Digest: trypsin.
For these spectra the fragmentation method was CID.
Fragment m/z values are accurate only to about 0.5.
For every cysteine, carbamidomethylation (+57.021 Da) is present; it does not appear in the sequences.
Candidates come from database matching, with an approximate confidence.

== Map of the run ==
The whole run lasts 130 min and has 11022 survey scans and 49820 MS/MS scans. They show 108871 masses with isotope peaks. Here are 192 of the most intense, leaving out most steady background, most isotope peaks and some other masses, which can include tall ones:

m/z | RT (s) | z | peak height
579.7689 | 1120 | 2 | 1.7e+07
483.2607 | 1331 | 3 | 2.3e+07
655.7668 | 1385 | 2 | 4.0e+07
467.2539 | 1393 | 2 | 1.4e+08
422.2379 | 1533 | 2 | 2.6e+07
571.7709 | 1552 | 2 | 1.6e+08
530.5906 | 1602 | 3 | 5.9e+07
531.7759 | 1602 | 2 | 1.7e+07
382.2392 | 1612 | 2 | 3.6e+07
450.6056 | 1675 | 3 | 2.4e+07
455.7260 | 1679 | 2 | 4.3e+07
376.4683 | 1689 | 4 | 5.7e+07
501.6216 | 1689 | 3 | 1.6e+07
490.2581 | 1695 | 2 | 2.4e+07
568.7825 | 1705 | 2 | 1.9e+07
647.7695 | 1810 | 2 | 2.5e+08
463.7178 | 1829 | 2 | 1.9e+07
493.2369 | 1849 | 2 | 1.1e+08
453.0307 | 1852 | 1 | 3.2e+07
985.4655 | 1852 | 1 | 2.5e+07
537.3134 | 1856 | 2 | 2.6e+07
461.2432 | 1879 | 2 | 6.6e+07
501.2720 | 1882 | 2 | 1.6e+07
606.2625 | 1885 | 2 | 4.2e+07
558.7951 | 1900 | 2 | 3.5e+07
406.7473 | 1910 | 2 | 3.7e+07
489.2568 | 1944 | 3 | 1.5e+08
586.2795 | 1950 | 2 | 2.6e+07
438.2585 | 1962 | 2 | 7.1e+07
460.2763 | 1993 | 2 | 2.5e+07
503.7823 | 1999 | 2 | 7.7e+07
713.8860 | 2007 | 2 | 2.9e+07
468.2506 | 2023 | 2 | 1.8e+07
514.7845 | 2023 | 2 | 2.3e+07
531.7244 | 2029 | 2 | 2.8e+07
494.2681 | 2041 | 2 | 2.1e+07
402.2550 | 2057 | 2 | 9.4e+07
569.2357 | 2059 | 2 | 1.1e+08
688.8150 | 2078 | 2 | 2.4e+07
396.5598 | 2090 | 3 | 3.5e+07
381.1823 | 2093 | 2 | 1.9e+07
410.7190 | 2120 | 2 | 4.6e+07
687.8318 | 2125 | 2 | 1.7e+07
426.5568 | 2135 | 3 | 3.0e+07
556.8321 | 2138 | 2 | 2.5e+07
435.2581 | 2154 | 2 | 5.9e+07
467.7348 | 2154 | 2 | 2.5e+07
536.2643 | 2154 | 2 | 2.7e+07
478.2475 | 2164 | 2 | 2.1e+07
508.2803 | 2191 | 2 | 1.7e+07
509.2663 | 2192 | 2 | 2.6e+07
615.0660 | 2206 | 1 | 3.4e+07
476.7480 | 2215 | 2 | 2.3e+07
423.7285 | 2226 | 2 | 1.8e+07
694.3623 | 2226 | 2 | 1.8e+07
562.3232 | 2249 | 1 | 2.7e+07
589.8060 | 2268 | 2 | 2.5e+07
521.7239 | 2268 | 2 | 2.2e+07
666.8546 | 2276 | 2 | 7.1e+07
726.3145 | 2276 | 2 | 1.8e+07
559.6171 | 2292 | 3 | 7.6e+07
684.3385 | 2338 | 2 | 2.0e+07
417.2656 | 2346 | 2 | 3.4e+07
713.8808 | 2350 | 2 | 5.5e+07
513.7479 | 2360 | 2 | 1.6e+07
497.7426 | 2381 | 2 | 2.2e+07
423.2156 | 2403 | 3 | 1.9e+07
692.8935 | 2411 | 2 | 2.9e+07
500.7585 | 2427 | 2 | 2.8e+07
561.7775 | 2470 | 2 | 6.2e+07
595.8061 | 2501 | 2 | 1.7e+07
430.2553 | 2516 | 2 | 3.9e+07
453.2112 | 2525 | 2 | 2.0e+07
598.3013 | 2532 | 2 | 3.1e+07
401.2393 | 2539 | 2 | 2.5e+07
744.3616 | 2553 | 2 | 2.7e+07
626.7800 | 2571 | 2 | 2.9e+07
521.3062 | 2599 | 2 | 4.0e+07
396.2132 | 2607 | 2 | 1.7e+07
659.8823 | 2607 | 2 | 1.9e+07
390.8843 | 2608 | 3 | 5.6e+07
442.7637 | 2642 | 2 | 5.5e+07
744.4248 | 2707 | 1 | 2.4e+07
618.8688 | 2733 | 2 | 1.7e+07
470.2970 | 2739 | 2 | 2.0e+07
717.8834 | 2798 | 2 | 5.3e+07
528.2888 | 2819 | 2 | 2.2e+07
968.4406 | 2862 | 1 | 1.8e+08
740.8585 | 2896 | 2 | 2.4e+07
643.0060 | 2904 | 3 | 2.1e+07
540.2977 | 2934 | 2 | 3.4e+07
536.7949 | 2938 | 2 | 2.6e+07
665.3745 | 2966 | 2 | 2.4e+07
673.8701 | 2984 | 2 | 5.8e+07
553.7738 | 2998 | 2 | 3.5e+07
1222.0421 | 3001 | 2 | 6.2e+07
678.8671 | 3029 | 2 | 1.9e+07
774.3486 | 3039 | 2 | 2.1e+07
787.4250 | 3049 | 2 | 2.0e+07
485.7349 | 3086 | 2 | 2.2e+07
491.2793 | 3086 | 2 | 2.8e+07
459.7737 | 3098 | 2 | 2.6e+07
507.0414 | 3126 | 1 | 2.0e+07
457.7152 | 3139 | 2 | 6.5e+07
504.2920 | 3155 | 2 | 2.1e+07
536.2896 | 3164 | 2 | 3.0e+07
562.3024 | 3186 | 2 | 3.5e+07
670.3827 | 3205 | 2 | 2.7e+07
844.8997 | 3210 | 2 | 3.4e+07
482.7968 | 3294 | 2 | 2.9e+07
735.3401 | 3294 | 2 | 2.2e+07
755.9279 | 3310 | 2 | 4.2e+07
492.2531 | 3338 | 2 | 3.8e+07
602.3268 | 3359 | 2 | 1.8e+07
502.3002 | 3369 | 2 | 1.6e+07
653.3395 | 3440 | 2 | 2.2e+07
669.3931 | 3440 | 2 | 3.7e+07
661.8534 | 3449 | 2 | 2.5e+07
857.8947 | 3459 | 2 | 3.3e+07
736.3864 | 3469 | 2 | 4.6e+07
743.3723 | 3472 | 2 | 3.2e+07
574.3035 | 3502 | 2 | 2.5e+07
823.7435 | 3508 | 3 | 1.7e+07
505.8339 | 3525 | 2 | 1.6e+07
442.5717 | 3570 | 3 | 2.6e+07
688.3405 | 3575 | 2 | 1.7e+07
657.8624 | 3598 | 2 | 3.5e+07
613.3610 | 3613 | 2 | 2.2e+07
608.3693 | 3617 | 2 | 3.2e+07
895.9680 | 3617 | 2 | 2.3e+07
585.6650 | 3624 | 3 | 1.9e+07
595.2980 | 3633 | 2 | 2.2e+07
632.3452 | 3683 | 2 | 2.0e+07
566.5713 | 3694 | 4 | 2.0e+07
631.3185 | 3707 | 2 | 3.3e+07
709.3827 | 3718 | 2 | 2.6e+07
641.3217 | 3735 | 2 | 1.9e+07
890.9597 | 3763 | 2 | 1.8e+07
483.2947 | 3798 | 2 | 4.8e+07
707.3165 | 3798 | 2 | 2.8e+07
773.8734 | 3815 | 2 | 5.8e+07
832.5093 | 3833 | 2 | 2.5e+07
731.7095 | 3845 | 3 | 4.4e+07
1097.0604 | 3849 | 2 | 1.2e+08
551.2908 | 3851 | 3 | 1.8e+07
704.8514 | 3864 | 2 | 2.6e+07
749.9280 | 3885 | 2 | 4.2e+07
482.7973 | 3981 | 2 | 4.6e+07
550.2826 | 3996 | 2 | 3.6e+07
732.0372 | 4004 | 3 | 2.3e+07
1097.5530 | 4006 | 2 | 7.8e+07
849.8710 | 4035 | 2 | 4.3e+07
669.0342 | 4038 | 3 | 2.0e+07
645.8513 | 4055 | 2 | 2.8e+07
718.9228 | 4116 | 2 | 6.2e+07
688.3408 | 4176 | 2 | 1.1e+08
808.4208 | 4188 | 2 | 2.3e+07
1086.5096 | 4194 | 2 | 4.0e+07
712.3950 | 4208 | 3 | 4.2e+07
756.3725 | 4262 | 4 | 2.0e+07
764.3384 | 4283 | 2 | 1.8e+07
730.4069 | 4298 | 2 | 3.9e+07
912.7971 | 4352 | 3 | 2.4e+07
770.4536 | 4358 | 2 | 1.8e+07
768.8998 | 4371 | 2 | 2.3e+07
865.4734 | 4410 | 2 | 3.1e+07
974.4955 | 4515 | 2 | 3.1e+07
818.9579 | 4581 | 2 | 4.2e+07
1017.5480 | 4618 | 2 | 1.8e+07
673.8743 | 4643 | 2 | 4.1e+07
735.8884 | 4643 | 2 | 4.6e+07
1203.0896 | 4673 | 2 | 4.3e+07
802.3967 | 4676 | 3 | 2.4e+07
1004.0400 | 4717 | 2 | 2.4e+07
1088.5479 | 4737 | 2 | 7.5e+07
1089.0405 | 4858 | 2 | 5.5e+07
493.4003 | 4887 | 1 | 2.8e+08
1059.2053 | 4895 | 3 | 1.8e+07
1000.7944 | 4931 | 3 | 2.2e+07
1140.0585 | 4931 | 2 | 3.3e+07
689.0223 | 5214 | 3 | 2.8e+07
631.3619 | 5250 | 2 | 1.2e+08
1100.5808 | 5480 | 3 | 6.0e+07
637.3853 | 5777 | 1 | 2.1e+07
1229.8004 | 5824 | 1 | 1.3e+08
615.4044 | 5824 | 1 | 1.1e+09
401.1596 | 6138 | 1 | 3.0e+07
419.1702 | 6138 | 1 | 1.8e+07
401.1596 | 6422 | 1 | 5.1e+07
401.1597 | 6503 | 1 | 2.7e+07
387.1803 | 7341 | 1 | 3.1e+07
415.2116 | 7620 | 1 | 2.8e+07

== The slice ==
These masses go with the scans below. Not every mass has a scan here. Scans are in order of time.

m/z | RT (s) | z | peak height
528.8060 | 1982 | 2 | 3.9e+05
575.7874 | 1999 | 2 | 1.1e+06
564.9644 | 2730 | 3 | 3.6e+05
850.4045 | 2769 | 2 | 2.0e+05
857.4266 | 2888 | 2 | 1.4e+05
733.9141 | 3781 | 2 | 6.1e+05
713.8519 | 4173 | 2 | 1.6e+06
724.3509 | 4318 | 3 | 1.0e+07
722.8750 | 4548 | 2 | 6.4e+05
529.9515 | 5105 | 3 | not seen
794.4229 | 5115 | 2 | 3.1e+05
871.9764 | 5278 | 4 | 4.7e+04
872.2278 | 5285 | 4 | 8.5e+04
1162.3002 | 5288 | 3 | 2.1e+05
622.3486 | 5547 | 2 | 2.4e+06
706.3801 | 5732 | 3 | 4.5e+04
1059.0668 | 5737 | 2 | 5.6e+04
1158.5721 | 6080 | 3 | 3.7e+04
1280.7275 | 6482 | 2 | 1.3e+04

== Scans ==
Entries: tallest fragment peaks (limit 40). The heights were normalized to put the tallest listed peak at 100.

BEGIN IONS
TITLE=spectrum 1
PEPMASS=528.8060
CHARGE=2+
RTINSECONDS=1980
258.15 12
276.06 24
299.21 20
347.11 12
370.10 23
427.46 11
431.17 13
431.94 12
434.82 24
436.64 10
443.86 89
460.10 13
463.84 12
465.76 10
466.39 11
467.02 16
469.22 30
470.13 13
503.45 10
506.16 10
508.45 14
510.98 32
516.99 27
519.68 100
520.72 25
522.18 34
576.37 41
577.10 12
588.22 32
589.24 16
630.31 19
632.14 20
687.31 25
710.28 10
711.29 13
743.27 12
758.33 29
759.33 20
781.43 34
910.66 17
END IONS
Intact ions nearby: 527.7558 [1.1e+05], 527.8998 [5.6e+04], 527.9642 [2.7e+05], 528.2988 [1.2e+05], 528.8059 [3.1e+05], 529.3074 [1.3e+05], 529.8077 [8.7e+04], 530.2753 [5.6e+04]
ID: GLQAVQIAEK, 99%
Fragment assignments:
* 519.68 = parent-H2O 2+
* 443.86 = y8 2+
* 781.43 = b8
* 588.22 = y5
* 469.22 = b5
* 758.33 = y7
* 687.31 = y6
* 276.06 = y2
* 370.10 = b4
* 299.21 = b3
* 589.24 = y5 13C
* 460.10 = y4
* 470.13 = b5 13C
* 347.11 = y3
* 710.28 = b7

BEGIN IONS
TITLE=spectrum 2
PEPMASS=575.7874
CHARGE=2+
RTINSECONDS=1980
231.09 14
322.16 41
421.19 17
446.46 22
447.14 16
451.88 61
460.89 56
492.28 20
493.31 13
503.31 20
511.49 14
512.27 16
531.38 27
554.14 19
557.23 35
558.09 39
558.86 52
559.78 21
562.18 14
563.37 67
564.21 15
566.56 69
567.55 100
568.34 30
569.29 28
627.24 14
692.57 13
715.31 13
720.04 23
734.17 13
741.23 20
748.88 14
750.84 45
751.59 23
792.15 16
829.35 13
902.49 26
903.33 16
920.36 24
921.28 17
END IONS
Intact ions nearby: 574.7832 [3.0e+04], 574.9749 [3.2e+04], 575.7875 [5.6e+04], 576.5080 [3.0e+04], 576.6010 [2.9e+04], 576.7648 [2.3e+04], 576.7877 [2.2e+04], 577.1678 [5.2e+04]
ID: VMQNDAAVFR, 99%
Fragment assignments:
* 566.56 = parent-H2O 2+
* 563.37 = y5
* 460.89 = y8 2+
* 322.16 = y2
* 920.36 = y8
* 492.28 = y4
* 421.19 = y3
* 921.28 = y8 13C
* 564.21 = y5 13C
* 231.09 = b2
* 829.35 = b8

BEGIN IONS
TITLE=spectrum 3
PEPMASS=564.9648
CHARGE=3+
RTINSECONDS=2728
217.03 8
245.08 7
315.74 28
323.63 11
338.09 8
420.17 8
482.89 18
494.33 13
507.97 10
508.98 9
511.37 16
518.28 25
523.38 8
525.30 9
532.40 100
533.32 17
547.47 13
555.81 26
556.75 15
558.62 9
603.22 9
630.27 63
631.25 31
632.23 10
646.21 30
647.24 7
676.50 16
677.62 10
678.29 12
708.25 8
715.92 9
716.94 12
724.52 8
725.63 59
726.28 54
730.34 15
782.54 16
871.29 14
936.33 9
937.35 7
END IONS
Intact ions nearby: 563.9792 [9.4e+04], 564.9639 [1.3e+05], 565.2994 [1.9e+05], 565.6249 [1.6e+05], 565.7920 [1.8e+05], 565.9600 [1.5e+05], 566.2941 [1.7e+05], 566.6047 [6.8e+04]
ID: LGHADLVEEVPLGESK, 90%
Fragment assignments:
* 532.40 = b10 2+
* 630.27 = y6
* 631.25 = y6 13C
* 315.74 = y6 2+
* 482.89 = b9 2+
* 730.34 = b14 2+
* 494.33 = b5 or y9 2+
* 420.17 = y4
* 523.38 = b10-H2O 2+

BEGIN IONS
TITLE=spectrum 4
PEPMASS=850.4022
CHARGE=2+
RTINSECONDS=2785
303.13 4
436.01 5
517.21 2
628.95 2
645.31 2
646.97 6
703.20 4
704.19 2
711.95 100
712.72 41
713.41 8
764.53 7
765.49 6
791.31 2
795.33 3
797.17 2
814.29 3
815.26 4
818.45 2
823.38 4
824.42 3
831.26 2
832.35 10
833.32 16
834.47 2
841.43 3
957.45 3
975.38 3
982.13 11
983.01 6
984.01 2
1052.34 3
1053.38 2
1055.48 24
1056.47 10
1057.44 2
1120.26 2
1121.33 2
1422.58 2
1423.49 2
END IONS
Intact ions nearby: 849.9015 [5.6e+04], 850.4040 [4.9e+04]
ID: YIPGGSESIYDVDQR selected as M+1, 35%; or other, 65%
Fragment assignments:
* 711.95 = y13 2+
* 303.13 = y2
* 795.33 = y6
* 517.21 = y4
* 1422.58 = y13
* 791.31 = b8

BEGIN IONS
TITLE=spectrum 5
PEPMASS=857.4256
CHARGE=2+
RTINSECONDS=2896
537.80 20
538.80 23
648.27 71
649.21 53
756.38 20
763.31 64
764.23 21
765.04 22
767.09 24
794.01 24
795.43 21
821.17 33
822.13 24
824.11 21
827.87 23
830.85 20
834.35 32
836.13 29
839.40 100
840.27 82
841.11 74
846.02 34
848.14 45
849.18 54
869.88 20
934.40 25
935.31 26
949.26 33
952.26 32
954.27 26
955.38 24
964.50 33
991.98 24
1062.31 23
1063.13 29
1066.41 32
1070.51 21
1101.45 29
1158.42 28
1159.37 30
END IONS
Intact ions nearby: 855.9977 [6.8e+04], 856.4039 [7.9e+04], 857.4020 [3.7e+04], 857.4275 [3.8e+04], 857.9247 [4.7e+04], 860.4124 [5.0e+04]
ID: QGIEQGPQIDPEQFK, 90%
Fragment assignments:
* 648.27 = y5
* 763.31 = y6
* 848.14 = parent-H2O 2+
* 1066.41 = b10
* 1101.45 = y9
* 1158.42 = y10
* 934.40 = b9-NH3
* 765.04 = y13 2+
* 764.23 = y6 13C

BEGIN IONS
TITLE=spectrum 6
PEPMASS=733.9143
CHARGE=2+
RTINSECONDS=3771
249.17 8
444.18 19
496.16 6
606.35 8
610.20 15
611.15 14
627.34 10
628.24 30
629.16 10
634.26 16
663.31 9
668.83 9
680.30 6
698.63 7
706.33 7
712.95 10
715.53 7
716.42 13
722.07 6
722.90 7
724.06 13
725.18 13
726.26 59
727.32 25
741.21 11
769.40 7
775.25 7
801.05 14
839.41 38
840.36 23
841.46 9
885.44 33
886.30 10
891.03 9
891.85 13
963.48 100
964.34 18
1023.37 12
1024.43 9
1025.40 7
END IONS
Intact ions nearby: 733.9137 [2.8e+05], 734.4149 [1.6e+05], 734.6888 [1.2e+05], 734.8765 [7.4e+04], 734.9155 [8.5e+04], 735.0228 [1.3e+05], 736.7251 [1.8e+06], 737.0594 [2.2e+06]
ID: NVLDSVIPNAPSLK, 90%
Fragment assignments:
* 726.26 = y7
* 839.41 = y8
* 628.24 = b6
* 727.32 = y7 13C
* 840.36 = y8 13C
* 444.18 = y4
* 610.20 = b6-H2O
* 1023.37 = b10
* 741.21 = b7
* 627.34 = y12 2+
* 1024.43 = b10 13C

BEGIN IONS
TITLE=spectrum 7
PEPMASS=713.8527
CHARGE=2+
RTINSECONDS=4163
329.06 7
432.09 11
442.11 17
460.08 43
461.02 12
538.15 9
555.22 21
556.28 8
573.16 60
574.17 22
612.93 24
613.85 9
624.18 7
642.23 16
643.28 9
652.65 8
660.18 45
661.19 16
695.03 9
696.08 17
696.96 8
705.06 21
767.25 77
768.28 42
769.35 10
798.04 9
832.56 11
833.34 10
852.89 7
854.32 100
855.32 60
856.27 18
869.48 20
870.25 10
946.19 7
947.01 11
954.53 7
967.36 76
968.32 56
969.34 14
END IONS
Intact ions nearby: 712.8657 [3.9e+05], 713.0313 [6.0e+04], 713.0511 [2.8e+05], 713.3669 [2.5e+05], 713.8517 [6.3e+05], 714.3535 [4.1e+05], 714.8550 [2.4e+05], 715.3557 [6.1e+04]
ID: DSSGILSPFNFSR, 90%
Fragment assignments:
* 854.32 = y7
* 767.25 = y6
* 967.36 = y8
* 855.32 = y7 13C
* 573.16 = b6
* 968.32 = y8 13C
* 660.18 = b7
* 460.08 = b5
* 768.28 = y6 13C
* 612.93 = y11 2+
* 574.17 = b6 13C
* 555.22 = b6-H2O
* 705.06 = parent-H2O 2+
* 442.11 = b5-H2O
* 642.23 = b7-H2O
* 661.19 = b7 13C
* 461.02 = b5 13C
* 432.09 = a5
* 643.28 = b7-H2O 13C
* 556.28 = b6-H2O 13C
* 329.06 = b4-H2O

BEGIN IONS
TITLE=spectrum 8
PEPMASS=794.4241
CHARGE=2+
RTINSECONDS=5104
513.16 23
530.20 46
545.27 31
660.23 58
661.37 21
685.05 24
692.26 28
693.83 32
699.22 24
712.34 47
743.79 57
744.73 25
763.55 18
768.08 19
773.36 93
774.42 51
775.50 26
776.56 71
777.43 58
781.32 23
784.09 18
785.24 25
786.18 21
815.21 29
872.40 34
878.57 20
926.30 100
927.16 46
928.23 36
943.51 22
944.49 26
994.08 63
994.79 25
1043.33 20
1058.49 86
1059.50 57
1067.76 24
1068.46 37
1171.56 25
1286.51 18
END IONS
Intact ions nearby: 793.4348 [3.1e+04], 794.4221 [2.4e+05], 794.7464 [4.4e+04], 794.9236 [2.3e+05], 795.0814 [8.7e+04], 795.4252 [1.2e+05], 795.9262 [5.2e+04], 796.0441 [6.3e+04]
ID: NSTNIDAVIDWLVK, 99%
Fragment assignments:
* 773.36 = y6
* 1058.49 = y9
* 660.23 = y5
* 1059.50 = y9 13C
* 774.42 = y6 13C
* 530.20 = b5
* 872.40 = y7
* 693.83 = y12 2+
* 545.27 = y4
* 815.21 = b8
* 785.24 = parent-H2O 2+
* 1171.56 = y10
* 699.22 = b7-NH3
* 513.16 = b5-NH3
* 943.51 = y8
* 661.37 = y5 13C
* 1043.33 = b10

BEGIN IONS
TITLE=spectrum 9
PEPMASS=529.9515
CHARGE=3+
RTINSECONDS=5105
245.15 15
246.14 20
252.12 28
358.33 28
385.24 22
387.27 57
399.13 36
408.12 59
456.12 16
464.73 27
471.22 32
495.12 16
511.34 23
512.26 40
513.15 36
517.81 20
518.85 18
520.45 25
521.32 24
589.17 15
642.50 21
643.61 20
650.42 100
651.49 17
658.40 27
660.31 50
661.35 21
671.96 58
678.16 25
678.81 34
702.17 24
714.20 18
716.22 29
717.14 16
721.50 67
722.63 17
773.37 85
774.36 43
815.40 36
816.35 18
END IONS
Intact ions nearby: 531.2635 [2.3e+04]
Same neutral mass as scan 8, at another charge and at about the same time. Recurring here: that scan's b8, y5 and y6.
ID: NSTNIDAVIDWLVK, 90%
Fragment assignments:
* 773.37 = y6
* 721.50 = b13 2+
* 408.12 = b8 2+
* 671.96 = b12 2+
* 387.27 = y6 2+
* 660.31 = y5
* 774.36 = y6 13C
* 815.40 = b8
* 399.13 = b4-H2O or b8-H2O 2+
* 716.22 = b7
* 464.73 = b9 2+
* 661.35 = y5 13C
* 246.14 = y2
* 816.35 = b8 13C
* 717.14 = b7 13C

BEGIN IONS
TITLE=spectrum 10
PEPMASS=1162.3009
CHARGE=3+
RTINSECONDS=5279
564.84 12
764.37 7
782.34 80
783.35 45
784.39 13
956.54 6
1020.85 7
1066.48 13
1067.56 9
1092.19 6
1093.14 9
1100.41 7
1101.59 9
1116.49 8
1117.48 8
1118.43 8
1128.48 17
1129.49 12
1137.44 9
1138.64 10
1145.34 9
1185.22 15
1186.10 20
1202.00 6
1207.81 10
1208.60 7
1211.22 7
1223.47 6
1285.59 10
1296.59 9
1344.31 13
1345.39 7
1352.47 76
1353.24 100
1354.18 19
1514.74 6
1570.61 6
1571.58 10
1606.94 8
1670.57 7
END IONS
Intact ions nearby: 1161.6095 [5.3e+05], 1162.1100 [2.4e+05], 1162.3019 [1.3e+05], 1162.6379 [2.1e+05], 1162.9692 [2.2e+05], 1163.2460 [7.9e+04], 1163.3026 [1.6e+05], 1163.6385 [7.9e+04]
ID: ALAFVTLNSAKPGLQFIDNSLFAGNLPPELAQK, 60%; or other, 40%
Fragment assignments:
* 782.34 = y7
* 1352.47 = b26 2+
* 783.35 = y7 13C
* 1185.22 = y22 2+
* 1066.48 = y10
* 1138.64 = y32 3+
* 1137.44 = y11
* 1101.59 = b21 2+
* 1067.56 = y10 13C
* 1116.49 = b11
* 764.37 = y7-H2O
* 1570.61 = b30 2+
* 1092.19 = b21-H2O 2+

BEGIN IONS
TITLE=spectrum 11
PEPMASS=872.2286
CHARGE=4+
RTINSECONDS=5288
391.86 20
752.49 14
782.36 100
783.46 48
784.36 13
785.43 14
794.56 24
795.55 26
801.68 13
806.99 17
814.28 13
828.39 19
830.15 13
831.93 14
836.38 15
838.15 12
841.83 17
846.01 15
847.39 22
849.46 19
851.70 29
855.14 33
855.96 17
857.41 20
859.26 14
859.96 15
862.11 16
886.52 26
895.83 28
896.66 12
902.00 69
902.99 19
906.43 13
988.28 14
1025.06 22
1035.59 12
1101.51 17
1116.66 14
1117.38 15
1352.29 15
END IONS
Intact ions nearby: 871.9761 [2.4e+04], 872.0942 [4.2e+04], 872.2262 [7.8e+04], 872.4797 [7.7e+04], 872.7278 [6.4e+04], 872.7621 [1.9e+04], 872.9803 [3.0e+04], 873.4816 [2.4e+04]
ID: ALAFVTLNSAKPGLQFIDNSLFAGNLPPELAQK selected as M+1, 60%; or other, 40%
Fragment assignments:
* 782.36 = y7
* 783.46 = y7 13C
* 886.52 = b17 2+
* 857.41 = y16 2+
* 391.86 = y7 2+
* 1352.29 = b26 2+
* 1116.66 = b11
* 830.15 = b16 2+
* 1035.59 = b20-H2O 2+

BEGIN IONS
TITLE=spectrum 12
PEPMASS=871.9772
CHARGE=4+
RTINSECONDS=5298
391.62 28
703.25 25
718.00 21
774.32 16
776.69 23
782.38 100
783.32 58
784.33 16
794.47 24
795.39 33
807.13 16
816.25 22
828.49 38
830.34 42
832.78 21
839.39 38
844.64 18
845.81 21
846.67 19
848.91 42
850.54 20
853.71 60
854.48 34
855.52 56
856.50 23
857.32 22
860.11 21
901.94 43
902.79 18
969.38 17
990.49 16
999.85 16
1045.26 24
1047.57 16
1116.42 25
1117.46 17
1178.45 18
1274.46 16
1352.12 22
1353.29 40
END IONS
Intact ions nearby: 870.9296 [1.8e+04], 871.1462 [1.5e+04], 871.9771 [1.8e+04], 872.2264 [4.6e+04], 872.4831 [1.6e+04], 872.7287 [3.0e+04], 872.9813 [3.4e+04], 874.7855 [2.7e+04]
ID: ALAFVTLNSAKPGLQFIDNSLFAGNLPPELAQK, 60%; or other, 40%
Fragment assignments:
* 782.38 = y7
* 783.32 = y7 13C
* 830.34 = b8
* 391.62 = y7 2+
* 1116.42 = b11
* 1352.12 = b26 2+
* 1117.46 = b11 13C

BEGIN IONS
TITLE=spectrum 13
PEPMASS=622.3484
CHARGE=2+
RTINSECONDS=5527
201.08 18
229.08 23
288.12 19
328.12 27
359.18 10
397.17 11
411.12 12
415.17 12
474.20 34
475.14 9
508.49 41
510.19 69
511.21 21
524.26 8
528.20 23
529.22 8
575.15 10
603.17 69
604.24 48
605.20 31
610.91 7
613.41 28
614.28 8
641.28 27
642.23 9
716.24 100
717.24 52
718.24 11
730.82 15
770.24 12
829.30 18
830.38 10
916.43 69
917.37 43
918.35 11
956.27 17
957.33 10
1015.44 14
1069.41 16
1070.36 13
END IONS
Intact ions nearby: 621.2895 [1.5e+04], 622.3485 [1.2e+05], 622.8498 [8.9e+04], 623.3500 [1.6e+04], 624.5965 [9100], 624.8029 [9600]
ID: DLVSILEDAIR, 99%
Fragment assignments:
* 716.24 = y6
* 510.19 = b5-H2O
* 916.43 = y8
* 603.17 = y5
* 717.24 = y6 13C
* 917.37 = y8 13C
* 508.49 = y9 2+
* 474.20 = y4
* 613.41 = parent-H2O 2+
* 328.12 = b3
* 641.28 = b6
* 229.08 = b2
* 528.20 = b5
* 511.21 = b5-H2O 13C
* 288.12 = y2
* 201.08 = a2
* 829.30 = y7
* 956.27 = b9
* 1069.41 = b10
* 1015.44 = y9
* 1070.36 = b10 13C
* 770.24 = b7
* 415.17 = b4 or y7 2+
* 397.17 = b4-H2O
* 830.38 = y7 13C
* 359.18 = y3
* 957.33 = b9 13C
* 475.14 = y4 13C
* 642.23 = b6 13C
* 529.22 = b5 13C

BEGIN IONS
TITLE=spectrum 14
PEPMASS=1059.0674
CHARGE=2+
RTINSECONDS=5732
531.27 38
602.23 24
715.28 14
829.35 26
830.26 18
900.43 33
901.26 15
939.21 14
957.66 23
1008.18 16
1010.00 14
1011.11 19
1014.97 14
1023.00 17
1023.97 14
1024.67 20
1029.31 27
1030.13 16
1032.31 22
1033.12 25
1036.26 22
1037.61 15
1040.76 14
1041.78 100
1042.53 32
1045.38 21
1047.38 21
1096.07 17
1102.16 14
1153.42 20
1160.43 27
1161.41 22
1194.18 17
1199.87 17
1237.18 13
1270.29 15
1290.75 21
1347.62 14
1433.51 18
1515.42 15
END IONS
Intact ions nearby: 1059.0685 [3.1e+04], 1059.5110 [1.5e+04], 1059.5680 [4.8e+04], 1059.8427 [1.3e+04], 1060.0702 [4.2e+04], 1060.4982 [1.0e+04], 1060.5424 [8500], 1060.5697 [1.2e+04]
ID: EQLLEASGELFANIASGVLR, 90%
Fragment assignments:
* 531.27 = y5
* 900.43 = y9
* 1160.43 = y11
* 829.35 = y8
* 602.23 = y6
* 1161.41 = y11 13C
* 1047.38 = y10
* 830.26 = y8 13C
* 1433.51 = y14
* 901.26 = y9 13C
* 939.21 = b9-H2O
* 715.28 = y7

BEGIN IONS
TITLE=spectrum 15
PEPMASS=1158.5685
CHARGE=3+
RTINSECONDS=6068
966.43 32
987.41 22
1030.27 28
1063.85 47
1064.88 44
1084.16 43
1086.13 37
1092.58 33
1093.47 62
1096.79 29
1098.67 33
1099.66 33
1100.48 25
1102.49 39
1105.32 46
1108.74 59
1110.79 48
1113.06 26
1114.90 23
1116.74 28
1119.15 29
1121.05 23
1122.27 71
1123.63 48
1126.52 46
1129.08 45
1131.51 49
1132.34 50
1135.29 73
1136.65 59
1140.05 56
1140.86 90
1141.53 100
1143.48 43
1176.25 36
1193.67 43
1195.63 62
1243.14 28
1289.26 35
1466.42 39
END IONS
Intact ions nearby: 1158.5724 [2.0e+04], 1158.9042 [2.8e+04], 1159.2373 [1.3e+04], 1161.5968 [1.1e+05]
ID: LDLNDAAFDLSNGPVLDECGQELGETLLNLAR selected as M+1, 20%; or LDLNDAAFDLSN[Deamidated]GPVLDECGQELGETLLNLAR, 10%; or other, 70%
Deamidation and a 13C precursor both add about 1 Da.
Fragment assignments under the best match:
* 1099.66 = y10
* 1092.58 = y20 2+
* 966.43 = y17 2+
* 1030.27 = b19 2+
* 1100.48 = y10 13C

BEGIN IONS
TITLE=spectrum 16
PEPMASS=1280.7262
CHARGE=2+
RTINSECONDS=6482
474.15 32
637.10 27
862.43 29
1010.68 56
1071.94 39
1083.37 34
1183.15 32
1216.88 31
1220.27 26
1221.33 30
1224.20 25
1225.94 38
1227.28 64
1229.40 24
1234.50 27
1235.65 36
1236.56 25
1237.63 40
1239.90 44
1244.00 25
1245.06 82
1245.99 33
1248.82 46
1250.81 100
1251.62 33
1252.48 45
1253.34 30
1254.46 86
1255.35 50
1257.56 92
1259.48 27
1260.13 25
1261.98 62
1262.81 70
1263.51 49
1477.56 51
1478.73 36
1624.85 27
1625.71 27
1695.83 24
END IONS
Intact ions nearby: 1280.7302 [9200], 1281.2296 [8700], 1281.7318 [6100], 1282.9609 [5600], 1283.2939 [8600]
ID: no peptide assigned

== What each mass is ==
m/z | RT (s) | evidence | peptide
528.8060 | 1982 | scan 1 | GLQAVQIAEK
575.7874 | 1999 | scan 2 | VMQNDAAVFR
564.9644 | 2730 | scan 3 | LGHADLVEEVPLGESK
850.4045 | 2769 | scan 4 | YIPGGSESIYDVDQR selected as M+1 (only a guess)
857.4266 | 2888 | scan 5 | QGIEQGPQIDPEQFK
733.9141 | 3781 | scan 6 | NVLDSVIPNAPSLK
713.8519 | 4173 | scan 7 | DSSGILSPFNFSR
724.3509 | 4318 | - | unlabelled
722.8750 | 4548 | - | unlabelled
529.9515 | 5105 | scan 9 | NSTNIDAVIDWLVK
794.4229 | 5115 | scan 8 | NSTNIDAVIDWLVK
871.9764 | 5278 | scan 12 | ALAFVTLNSAKPGLQFIDNSLFAGNLPPELAQK (uncertain)
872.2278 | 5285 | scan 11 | ALAFVTLNSAKPGLQFIDNSLFAGNLPPELAQK selected as M+1 (uncertain)
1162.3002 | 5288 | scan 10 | ALAFVTLNSAKPGLQFIDNSLFAGNLPPELAQK (uncertain)
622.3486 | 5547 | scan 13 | DLVSILEDAIR
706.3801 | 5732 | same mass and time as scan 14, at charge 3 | EQLLEASGELFANIASGVLR
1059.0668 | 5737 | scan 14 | EQLLEASGELFANIASGVLR
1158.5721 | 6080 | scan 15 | LDLNDAAFDLSNGPVLDECGQELGETLLNLAR selected as M+1 (only a guess)
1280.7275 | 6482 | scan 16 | unlabelled